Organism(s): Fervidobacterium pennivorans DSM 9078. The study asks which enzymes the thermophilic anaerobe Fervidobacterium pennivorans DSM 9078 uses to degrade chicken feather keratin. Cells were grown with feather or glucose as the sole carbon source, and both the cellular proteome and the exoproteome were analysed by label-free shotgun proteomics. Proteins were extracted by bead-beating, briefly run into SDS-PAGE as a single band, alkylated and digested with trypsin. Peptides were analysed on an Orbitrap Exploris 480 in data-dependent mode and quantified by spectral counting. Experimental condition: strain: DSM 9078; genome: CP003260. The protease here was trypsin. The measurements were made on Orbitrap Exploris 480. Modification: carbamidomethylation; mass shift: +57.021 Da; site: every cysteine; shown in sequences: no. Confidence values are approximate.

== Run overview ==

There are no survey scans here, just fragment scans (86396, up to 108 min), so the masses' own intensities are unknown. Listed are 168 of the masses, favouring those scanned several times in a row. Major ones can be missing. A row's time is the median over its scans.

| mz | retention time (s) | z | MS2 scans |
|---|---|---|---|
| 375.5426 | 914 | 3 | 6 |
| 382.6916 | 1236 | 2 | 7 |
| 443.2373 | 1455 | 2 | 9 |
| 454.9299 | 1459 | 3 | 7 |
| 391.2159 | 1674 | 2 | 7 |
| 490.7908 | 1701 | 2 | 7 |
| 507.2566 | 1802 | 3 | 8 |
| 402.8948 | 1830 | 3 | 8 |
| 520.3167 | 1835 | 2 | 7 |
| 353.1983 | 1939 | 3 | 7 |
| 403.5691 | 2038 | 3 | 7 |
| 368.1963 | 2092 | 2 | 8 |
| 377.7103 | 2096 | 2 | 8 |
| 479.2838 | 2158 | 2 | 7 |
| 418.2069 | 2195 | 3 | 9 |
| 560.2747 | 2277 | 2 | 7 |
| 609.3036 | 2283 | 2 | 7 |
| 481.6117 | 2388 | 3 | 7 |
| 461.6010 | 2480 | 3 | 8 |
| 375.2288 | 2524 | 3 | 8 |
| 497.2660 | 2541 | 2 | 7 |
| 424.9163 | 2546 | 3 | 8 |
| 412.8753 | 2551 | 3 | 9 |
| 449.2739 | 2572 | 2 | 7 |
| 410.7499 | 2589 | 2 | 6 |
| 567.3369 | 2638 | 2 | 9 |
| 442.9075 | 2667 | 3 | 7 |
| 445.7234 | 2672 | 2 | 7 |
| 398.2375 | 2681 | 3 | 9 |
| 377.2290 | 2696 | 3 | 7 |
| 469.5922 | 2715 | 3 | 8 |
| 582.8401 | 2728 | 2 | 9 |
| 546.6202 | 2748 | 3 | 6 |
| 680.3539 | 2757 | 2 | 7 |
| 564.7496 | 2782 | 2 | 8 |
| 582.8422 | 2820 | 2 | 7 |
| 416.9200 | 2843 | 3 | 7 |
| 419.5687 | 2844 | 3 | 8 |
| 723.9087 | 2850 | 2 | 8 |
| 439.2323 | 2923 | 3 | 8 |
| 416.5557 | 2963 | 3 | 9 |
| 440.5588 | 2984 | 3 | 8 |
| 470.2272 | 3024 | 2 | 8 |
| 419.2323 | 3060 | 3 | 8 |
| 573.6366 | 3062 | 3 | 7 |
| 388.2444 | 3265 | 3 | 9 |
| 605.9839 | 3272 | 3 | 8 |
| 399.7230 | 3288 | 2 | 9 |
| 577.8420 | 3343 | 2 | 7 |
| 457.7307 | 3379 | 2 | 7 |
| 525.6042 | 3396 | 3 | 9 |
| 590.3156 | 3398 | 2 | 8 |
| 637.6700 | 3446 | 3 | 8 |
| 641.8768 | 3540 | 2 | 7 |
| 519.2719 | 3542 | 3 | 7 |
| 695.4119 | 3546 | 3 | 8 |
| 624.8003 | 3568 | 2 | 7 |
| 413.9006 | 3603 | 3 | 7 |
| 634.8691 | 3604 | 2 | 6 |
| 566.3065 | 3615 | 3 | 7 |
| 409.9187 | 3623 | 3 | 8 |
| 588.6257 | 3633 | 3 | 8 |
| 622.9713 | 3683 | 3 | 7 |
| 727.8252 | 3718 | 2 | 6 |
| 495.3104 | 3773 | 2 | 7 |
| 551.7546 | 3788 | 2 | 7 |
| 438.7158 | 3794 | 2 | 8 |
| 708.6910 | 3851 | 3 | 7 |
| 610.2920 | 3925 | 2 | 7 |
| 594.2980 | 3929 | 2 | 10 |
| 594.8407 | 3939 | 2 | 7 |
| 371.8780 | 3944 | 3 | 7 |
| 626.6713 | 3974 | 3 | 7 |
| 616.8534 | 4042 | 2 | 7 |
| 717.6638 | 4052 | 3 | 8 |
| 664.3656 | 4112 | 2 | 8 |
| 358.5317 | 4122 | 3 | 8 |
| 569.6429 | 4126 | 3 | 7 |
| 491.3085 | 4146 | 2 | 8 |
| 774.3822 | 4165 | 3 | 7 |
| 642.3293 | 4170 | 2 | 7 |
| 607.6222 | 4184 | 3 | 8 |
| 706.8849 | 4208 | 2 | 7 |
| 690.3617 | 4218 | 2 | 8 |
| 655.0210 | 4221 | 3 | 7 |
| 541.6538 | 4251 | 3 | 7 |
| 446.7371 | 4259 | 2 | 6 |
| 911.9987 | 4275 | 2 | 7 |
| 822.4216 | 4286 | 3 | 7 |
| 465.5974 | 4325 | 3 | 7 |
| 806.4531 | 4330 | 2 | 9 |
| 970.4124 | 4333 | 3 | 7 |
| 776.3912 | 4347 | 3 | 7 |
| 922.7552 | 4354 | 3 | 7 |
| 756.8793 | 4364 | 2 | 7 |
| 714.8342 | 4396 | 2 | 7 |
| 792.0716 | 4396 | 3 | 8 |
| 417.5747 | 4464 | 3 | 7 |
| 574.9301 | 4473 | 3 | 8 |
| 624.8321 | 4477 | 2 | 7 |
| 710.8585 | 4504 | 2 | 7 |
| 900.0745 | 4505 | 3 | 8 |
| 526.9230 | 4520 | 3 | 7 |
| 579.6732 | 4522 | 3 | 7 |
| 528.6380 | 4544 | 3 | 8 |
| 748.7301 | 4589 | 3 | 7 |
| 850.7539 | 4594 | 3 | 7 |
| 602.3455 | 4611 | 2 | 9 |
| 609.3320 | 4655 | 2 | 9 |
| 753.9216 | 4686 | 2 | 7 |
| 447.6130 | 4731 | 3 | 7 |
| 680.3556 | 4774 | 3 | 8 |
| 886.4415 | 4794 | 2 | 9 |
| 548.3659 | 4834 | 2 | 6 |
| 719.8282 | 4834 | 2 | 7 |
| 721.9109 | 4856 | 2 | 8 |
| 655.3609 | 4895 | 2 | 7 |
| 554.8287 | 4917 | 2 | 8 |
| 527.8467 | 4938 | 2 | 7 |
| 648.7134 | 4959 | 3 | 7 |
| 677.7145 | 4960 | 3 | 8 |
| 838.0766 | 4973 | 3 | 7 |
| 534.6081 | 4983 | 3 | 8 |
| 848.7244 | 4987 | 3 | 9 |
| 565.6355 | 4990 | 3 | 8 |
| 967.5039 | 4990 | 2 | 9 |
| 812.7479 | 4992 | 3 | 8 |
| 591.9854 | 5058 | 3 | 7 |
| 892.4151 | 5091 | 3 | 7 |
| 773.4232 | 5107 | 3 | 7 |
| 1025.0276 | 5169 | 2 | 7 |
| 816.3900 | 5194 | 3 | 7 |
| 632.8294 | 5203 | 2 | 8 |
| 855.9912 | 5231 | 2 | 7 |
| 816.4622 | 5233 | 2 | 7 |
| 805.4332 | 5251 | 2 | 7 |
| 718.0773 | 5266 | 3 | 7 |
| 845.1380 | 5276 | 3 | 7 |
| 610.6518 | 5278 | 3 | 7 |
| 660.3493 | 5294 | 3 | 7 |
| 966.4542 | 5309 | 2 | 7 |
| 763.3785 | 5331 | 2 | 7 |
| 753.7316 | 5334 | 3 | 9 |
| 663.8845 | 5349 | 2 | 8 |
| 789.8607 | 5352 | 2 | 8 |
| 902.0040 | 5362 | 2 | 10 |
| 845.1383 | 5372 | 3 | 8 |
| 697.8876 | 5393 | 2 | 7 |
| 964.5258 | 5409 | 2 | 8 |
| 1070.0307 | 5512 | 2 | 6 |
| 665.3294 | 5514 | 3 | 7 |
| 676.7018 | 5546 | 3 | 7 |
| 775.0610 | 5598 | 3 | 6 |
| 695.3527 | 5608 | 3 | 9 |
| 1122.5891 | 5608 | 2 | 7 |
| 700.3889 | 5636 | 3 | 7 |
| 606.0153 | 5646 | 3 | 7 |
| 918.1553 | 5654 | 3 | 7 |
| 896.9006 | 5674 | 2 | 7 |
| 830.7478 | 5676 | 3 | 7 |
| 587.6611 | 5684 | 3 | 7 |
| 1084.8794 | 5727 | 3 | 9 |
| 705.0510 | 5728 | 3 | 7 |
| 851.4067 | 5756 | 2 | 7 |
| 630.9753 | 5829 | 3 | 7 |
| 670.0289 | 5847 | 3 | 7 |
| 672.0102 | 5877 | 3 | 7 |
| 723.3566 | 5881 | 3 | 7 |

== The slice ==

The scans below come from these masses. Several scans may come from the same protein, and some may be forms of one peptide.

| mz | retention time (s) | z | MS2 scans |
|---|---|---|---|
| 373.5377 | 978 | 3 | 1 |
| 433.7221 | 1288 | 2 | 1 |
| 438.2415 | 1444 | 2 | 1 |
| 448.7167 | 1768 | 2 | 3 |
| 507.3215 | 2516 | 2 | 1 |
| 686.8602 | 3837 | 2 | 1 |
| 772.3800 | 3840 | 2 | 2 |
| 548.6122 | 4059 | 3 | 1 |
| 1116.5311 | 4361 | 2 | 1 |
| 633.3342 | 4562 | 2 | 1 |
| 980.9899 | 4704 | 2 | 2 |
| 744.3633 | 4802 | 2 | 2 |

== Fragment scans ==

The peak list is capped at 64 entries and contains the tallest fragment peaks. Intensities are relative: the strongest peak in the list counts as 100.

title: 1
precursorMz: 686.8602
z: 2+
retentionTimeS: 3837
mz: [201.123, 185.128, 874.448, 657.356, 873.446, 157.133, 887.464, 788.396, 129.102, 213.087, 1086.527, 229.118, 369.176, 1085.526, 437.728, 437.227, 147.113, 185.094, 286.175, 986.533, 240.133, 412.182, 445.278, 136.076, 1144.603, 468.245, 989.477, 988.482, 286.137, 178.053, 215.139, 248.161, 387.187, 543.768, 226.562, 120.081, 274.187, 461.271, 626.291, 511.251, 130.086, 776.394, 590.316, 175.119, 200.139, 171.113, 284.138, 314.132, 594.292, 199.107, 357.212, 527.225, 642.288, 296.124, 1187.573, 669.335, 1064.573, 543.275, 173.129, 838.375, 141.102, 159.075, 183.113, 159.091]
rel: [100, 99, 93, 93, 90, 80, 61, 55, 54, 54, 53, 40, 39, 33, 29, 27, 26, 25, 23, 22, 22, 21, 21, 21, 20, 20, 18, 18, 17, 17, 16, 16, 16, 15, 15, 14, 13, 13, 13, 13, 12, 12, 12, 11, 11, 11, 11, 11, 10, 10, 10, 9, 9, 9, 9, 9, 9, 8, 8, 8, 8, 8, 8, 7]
Putative peptide: DIGTVVMPDAQVK (0.99)
Peak assignments:
mz,ion
201.123,a2
657.356,y6
887.464,y8
788.396,y7
129.102,y1-H2O
229.118,b2
369.176,b4-H2O
147.113,y1
986.533,y9
412.182,internal PDAQ
445.278,y4
1144.603,y11
468.245,b5-H2O
286.137,b3
387.187,b4
511.251,internal PDAQV
130.086,y1-NH3
357.212,y3-NH3
543.275,y5-NH3
Further peaks fit a co-eluting peptide: ALTPDPWENVTK, charge 2, m/z 685.85; its peaks: b2 185.128, y2 248.161, b3 286.175, y4 461.271, y5 590.316, y6 776.394, y7 873.446, y9 1085.526

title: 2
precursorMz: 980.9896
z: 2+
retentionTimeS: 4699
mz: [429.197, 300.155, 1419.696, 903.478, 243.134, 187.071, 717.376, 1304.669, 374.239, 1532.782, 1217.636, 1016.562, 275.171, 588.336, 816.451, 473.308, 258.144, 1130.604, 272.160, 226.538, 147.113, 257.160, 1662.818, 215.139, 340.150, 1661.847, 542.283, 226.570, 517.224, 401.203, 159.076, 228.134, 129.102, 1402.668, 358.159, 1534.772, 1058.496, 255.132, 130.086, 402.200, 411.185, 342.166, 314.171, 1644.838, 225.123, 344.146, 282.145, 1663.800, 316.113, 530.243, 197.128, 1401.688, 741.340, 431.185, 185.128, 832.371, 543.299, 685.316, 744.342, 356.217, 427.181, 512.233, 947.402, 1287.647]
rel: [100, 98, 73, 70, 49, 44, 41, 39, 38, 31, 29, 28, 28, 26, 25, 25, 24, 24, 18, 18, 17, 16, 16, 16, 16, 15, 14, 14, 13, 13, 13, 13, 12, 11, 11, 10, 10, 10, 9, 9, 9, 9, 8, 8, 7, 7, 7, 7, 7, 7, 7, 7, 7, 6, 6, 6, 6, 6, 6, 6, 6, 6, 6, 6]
Putative peptide: DAIEIDSSNLSVEDVVQK (0.99)
Peak assignments:
mz,ion
429.197,b4
300.155,b3
1419.696,y13
903.478,y8
243.134,internal IE
187.071,b2
717.376,y6
1304.669,y12
374.239,y3
1532.782,y14
1217.636,y11
1016.562,y9
275.171,y2
588.336,y5
816.451,y7
473.308,y4
258.144,y2-NH3
1130.604,y10
272.160,a3
147.113,y1
257.160,y2-H2O
215.139,internal IE-CO
340.150,internal EID-H2O
542.283,b5
401.203,a4
159.076,a2
228.134,internal NL
129.102,y1-H2O
1402.668,y13-NH3
358.159,internal EID
1058.496,b10
130.086,y1-NH3
402.200,internal SSNL
411.185,b4-H2O
314.171,internal AIE
225.123,internal IE-H2O
344.146,internal VED
282.145,b3-H2O
1401.688,y13-H2O
185.128,internal AI
744.342,b7
356.217,internal IEI
1287.647,y12-NH3

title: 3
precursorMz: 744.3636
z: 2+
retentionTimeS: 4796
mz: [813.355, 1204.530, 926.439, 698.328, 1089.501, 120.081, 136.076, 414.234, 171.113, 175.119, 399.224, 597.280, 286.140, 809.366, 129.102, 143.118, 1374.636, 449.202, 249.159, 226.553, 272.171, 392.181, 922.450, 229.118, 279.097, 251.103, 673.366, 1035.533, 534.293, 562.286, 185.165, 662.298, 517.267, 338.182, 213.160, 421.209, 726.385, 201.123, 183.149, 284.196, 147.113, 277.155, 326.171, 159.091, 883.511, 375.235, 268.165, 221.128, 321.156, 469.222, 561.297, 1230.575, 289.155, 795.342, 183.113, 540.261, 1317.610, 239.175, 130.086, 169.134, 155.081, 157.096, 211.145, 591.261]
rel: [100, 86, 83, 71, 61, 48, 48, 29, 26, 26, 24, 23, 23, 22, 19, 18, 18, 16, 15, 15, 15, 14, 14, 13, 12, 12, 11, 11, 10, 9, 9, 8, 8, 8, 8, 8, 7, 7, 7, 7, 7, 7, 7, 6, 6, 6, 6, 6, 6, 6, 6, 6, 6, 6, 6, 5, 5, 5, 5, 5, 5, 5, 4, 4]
Putative peptide: LGIDYLDTGAMYR (0.99)
Peak assignments:
mz,ion
813.355,y7
1204.530,y10
926.439,y8
698.328,y6
1089.501,y9
136.076,imm. Y
171.113,b2
175.119,y1
399.224,b4
597.280,y5
286.140,internal GID
143.118,a2
1374.636,y12
449.202,internal GIDY
249.159,internal YL-CO
392.181,internal IDY
229.118,internal ID
279.097,internal DY
251.103,internal DY-CO
534.293,a5
562.286,b5
338.182,y2
201.123,internal ID-CO
284.196,b3
277.155,internal YL
321.156,y2-NH3
469.222,y3
795.342,y7-H2O
540.261,y4
1317.610,y11

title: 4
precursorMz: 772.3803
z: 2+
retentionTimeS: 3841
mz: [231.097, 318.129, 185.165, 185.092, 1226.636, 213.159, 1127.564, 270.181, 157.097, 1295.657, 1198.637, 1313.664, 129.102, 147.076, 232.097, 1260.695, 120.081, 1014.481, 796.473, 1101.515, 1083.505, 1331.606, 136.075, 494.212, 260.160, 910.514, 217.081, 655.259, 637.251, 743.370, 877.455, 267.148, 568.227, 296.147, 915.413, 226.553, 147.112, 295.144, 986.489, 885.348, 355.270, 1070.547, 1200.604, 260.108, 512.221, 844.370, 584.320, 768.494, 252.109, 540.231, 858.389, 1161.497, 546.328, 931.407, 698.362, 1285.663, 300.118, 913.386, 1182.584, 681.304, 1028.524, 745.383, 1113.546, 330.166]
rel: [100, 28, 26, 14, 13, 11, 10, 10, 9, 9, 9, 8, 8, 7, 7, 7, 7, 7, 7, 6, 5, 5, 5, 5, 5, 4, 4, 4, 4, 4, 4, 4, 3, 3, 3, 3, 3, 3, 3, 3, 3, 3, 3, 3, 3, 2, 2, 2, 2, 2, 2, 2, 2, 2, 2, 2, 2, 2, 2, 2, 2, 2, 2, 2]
Putative peptide: IVGLYLHNCGVSPD (0.99)
Peak assignments:
mz,ion
231.097,y2
318.129,y3
185.165,a2
185.092,internal SP
1226.636,b11
213.159,b2
1127.564,b10
270.181,b3
157.097,internal VG
1295.657,b12-H2O
1198.637,a11
1313.664,b12
129.102,internal VG-CO
796.473,b7
1331.606,y12
136.075,imm. Y
910.514,b8
885.348,y8
1070.547,b9
252.109,internal HN
1161.497,y10
546.328,b5
1285.663,a12
300.118,y3-H2O

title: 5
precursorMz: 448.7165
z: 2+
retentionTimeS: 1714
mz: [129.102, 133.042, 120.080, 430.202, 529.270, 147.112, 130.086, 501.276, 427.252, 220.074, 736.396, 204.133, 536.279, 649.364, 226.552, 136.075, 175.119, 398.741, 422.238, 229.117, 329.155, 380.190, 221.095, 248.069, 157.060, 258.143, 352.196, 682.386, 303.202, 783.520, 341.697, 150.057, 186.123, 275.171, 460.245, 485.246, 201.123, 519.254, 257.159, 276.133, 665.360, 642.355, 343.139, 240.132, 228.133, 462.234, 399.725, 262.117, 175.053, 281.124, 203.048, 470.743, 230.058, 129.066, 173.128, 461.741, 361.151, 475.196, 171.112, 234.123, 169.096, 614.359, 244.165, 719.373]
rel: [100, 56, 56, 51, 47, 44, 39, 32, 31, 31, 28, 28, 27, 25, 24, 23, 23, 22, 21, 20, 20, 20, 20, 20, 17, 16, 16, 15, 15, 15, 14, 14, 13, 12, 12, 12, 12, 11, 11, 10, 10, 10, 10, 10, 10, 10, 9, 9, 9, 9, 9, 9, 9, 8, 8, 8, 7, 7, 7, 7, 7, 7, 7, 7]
Putative peptide: CSLNFQK (0.99)
Peak assignments:
mz,ion
129.102,y1-H2O
133.042,a1
120.080,imm. F
147.112,y1
130.086,y1-NH3
220.074,a2
736.396,y6
536.279,y4
649.364,y5
422.238,y3
248.069,b2
258.143,y2-NH3
275.171,y2
519.254,y4-NH3
257.159,y2-H2O
343.139,b3-H2O
462.234,internal SLNF
230.058,b2-H2O
361.151,b3
475.196,b4
719.373,y6-NH3

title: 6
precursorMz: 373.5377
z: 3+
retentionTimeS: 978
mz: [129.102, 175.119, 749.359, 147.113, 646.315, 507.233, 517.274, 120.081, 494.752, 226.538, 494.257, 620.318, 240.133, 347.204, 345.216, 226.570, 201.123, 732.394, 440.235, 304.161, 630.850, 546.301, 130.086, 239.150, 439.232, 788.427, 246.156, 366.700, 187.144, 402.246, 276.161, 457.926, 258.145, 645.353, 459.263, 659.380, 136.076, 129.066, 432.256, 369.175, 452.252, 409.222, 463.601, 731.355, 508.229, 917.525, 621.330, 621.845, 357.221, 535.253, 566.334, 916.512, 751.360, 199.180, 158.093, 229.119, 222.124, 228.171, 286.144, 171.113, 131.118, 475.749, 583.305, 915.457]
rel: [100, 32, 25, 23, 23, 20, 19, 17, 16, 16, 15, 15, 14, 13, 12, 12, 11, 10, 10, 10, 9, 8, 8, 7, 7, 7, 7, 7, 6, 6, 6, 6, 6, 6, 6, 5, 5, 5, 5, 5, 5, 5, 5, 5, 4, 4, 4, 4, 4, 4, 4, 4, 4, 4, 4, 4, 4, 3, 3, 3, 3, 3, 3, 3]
Putative peptide: IQKEICATR (0.98)
Peak assignments:
mz,ion
175.119,y1
749.359,y6
507.233,y4
494.752,y8-NH3^2+
494.257,y8-H2O^2+
620.318,y5
347.204,y3
439.232,y7^2+
731.355,y6-H2O
158.093,y1-NH3

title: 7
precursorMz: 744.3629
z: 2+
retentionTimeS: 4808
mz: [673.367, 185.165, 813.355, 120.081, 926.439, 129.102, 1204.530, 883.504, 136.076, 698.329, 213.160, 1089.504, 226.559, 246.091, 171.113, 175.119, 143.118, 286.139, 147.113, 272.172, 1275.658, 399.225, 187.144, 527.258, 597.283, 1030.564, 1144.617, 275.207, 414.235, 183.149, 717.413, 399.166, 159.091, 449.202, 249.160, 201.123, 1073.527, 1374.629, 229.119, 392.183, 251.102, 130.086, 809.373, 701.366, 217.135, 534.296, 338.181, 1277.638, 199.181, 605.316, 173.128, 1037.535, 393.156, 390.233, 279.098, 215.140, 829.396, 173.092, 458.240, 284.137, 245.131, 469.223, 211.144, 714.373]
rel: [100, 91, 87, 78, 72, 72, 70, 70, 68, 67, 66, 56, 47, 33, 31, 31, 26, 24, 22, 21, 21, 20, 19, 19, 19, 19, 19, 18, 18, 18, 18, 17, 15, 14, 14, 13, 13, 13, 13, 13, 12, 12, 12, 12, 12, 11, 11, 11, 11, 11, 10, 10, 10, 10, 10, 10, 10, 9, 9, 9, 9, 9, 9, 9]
The same precursor as scan 3 and at about the same time. Recurring here: scan 3's y3, y5, y6, y7, y8, y9, y10 and y12.
Putative peptide: LGIDYLDTGAMYR (0.99)
Peak assignments:
mz,ion
813.355,y7
926.439,y8
1204.530,y10
136.076,imm. Y
698.329,y6
1089.504,y9
171.113,b2
175.119,y1
143.118,a2
286.139,internal GID
399.225,b4
597.283,y5
449.202,internal GIDY
1374.629,y12
392.183,internal IDY
338.181,y2
469.223,y3

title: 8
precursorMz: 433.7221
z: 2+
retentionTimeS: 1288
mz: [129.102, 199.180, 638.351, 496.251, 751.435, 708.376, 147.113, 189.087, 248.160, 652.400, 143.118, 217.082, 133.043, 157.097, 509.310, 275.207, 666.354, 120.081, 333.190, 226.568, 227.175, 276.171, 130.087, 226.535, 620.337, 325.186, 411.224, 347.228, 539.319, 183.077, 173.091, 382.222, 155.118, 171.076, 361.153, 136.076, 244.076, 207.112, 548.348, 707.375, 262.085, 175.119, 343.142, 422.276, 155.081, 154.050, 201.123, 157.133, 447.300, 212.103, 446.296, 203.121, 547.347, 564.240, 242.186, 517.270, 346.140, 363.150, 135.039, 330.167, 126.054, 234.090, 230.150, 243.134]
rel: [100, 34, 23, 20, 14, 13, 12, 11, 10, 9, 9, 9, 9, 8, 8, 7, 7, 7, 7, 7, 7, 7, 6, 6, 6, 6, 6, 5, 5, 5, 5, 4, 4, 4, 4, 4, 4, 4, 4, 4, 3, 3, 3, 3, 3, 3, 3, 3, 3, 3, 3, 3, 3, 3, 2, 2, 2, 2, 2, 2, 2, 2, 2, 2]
Putative peptide: EAGIYASR (0.65)
Peak assignments:
mz,ion
496.251,y4
666.354,y6
333.190,y3
183.077,b2-H2O
173.091,a2
136.076,imm. Y
175.119,y1

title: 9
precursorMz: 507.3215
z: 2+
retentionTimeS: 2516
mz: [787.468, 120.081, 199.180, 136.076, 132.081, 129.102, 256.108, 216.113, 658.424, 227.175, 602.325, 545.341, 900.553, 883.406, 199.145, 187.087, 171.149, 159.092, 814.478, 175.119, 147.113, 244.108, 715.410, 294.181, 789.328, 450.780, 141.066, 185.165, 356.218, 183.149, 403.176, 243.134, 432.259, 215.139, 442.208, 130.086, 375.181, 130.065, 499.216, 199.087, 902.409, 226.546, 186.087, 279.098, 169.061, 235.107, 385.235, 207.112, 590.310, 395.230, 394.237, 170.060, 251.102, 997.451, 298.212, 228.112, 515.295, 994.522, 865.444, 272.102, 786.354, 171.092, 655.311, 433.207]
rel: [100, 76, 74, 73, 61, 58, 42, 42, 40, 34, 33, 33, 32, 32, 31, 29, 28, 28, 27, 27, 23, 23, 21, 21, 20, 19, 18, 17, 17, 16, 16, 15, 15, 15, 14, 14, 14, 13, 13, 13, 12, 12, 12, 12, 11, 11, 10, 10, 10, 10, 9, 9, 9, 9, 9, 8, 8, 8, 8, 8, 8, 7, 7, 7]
Putative peptide: ILEIIKER (0.95)
Peak assignments:
mz,ion
787.468,y6
199.180,a2
658.424,y5
227.175,b2
545.341,y4
900.553,y7
175.119,y1
450.780,y7^2+
356.218,b3
432.259,y3
385.235,y6-H2O^2+
394.237,y6^2+
Further peaks fit a co-eluting peptide: VVVISGSVPR, charge 2, m/z 506.81; its peaks: b2 199.145, b3 298.212, y5 515.295, y6 602.325, y7 715.410, y8 814.478

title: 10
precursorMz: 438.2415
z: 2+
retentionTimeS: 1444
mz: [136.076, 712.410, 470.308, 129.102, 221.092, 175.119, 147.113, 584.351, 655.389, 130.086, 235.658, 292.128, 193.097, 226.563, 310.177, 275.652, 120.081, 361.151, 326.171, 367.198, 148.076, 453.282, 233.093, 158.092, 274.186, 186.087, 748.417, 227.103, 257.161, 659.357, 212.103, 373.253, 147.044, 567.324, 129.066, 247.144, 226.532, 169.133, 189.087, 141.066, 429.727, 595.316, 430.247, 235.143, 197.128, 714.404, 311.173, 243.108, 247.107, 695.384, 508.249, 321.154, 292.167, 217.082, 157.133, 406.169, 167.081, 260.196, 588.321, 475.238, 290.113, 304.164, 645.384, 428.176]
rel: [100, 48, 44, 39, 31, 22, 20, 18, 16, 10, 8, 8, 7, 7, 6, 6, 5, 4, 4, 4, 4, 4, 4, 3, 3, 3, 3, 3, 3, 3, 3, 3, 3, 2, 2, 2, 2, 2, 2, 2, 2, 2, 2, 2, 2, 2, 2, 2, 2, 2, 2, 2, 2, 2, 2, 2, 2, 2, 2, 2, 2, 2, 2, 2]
Putative peptide: YGANPVVR (0.99)
Peak assignments:
mz,ion
136.076,imm. Y
712.410,y7
470.308,y4
221.092,b2
175.119,y1
584.351,y5
655.389,y6
235.658,y4^2+
292.128,b3
193.097,a2
453.282,y4-NH3
158.092,y1-NH3
274.186,y2
186.087,internal AN
257.161,y2-NH3
212.103,internal NP
373.253,y3
567.324,y5-NH3
129.066,internal GA
169.133,internal PV-CO
429.727,parent-NH3^2+
197.128,internal PV
311.173,internal NPV
243.108,internal GAN
695.384,y7-NH3
406.169,b4

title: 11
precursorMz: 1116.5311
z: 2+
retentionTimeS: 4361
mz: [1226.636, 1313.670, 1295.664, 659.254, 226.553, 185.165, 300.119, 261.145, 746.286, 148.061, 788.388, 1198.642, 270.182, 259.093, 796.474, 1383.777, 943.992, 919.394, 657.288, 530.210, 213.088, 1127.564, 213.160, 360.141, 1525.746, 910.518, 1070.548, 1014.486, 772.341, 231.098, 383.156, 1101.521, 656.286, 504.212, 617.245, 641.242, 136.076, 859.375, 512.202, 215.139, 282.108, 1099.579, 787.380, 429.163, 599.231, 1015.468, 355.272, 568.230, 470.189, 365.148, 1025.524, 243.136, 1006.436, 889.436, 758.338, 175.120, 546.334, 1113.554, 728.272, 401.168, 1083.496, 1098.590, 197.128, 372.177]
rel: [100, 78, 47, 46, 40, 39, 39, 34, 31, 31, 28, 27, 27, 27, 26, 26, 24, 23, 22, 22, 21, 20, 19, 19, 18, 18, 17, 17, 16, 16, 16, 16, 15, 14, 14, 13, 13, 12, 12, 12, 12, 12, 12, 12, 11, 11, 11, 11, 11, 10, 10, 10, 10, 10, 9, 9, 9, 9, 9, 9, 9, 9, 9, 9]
Relative to scan 4, the neutral mass is about 688.30 Da heavier. Shared peaks include scan 4's b3, b5, b7, b8, b9, b10, b11 and b12. Shifted by that mass: scan 4's y2 to 919.394 (y8 here).
Putative peptide: IVGLYLHNCGVSPDSTEEIE (0.99)
Peak assignments:
mz,ion
1226.636,b11
1313.670,b12
1295.664,b12-H2O
659.254,internal PDSTEE
185.165,a2
300.119,internal SPD
261.145,y2
148.061,y1
1198.642,a11
270.182,b3
259.093,internal EE
796.474,b7
919.394,y8
530.210,internal PDSTE
213.088,internal PD
1127.564,b10
213.160,b2
360.141,internal TEE
1525.746,b14
910.518,b8
1070.548,b9
231.098,internal TE
136.076,imm. Y
282.108,internal SPD-H2O
1099.579,a10
243.136,y2-H2O
546.334,b5
401.168,internal PDST
372.177,y3-H2O

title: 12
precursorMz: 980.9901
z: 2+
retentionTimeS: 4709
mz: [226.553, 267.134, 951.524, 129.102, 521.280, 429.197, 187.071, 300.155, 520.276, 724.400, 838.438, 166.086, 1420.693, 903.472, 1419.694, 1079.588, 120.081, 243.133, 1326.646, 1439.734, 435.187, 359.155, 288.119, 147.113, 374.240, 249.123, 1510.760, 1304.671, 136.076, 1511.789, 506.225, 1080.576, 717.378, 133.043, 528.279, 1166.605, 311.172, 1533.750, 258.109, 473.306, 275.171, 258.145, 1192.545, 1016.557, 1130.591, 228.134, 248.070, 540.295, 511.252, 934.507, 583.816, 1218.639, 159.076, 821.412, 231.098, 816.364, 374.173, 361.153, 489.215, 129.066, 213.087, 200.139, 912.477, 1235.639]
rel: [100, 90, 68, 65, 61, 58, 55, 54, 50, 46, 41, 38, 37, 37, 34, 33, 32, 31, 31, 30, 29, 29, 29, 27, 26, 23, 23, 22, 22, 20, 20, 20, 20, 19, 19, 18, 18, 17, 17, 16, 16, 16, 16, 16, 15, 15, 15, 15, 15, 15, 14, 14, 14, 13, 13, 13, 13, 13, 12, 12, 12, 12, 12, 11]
The same precursor as scan 2 and at about the same time. Shared peaks include that scan's y2, y3, y4, y6, y8, y9, y12 and y13.
Putative peptide: DAIEIDSSNLSVEDVVQK (0.99)
Peak assignments:
mz,ion
129.102,y1-H2O
429.197,b4
187.071,b2
300.155,b3
1420.693,y13 isotope
903.472,y8
1419.694,y13
147.113,y1
374.240,y3
1304.671,y12
717.378,y6
473.306,y4
275.171,y2
258.145,y2-NH3
1016.557,y9
159.076,a2

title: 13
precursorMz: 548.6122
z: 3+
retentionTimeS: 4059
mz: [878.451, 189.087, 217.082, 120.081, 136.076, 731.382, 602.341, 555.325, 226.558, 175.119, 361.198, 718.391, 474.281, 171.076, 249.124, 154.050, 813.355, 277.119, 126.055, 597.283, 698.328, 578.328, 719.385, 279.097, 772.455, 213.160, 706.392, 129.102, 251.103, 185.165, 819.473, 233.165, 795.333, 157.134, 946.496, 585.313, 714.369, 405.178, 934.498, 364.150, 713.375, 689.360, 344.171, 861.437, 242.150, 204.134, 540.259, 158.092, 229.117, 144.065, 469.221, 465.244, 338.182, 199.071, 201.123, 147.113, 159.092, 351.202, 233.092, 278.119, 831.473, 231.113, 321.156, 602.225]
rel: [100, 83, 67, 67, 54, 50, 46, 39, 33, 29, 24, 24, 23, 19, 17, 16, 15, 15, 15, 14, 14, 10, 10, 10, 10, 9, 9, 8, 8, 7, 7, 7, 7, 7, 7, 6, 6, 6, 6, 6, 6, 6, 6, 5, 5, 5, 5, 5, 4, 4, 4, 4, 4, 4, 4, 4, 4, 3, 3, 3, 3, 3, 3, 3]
Compared with scan 3, this peptide measures about 156.10 Da heavier. Recurring here: scan 3's y1, y2, y3, y4, y5, y6 and y7. Shifted by that mass: that scan's b4 to 555.325 (b5 here), b5 to 718.391 (b6 here).
Putative peptide: RLGIDYLDTGAMYR (0.99)
Peak assignments:
mz,ion
136.076,imm. Y
555.325,b5
175.119,y1
718.391,b6
813.355,y7
597.283,y5
698.328,y6
946.496,b8
540.259,y4
158.092,y1-NH3
469.221,y3
465.244,b8-NH3^2+
338.182,y2
831.473,b7
321.156,y2-NH3
Further peaks fit a co-eluting peptide: YDIQLNFGK, charge 2, m/z 549.28; its peaks: y1 147.113, y2 204.134, b2 279.097, y3 351.202, y5 578.328, y6 706.392, y7 819.473, y8 934.498

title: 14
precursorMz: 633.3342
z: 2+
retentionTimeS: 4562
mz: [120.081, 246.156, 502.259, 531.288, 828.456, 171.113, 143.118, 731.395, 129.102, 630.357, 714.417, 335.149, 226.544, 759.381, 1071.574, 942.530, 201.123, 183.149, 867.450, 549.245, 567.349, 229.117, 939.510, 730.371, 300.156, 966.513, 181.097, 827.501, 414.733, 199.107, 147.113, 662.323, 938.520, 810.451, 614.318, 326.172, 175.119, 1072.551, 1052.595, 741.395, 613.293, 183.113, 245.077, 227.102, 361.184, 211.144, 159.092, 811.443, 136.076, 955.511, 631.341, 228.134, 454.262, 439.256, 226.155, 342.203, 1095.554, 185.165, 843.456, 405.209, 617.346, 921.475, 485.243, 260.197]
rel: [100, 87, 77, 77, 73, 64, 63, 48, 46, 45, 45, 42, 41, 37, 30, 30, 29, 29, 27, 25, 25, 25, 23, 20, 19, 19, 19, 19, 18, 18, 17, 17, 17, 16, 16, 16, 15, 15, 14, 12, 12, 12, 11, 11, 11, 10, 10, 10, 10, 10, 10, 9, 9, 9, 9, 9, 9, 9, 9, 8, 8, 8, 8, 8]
Putative peptide: GLEVSYDELLK (0.99)
Peak assignments:
mz,ion
171.113,b2
143.118,a2
129.102,y1-H2O
867.450,y7
300.156,b3
966.513,y8
147.113,y1
136.076,imm. Y
1095.554,y9
617.346,y5
260.197,y2
Further peaks fit a co-eluting peptide: KPEVLFLDEPTVGLDAR, charge 3, m/z 633.68; its peaks: y1 175.119, b2 226.155, y2 246.156, y3 361.184, b4 454.262, y5 531.288, b5 567.349, y6 630.357, b6 714.417, b7 827.501, y8 828.456, b8 942.530, b9 1071.574

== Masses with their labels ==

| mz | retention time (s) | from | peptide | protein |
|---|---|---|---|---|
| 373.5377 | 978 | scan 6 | IQKEICATR | cmk |
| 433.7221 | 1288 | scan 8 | EAGIYASR (uncertain) | cmk, if the peptide is right |
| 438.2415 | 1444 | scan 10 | YGANPVVR | cmk |
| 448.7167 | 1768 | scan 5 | CSLNFQK | cmk |
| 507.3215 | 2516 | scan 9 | ILEIIKER | cmk |
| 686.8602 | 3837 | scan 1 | DIGTVVMPDAQVK | cmk |
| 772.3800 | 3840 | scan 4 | IVGLYLHNCGVSPD | cmk |
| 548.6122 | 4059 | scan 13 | RLGIDYLDTGAMYR | cmk |
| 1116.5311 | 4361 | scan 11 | IVGLYLHNCGVSPDSTEEIE | cmk |
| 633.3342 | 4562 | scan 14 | GLEVSYDELLK | cmk |
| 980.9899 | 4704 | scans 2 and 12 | DAIEIDSSNLSVEDVVQK | cmk |
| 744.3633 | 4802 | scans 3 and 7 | LGIDYLDTGAMYR | cmk |

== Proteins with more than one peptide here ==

- Scans 1, 2, 3, 4, 5, 6, 7, 9, 10, 11, 12, 13 and 14: 11 peptides of Cytidylate kinase (cmk, H9UEJ2). These scans cover residues 25-58, 96-103, 109-117, 125-137, 159-169 and 191-223 of its 226 residues. Scan 8 may belong here too.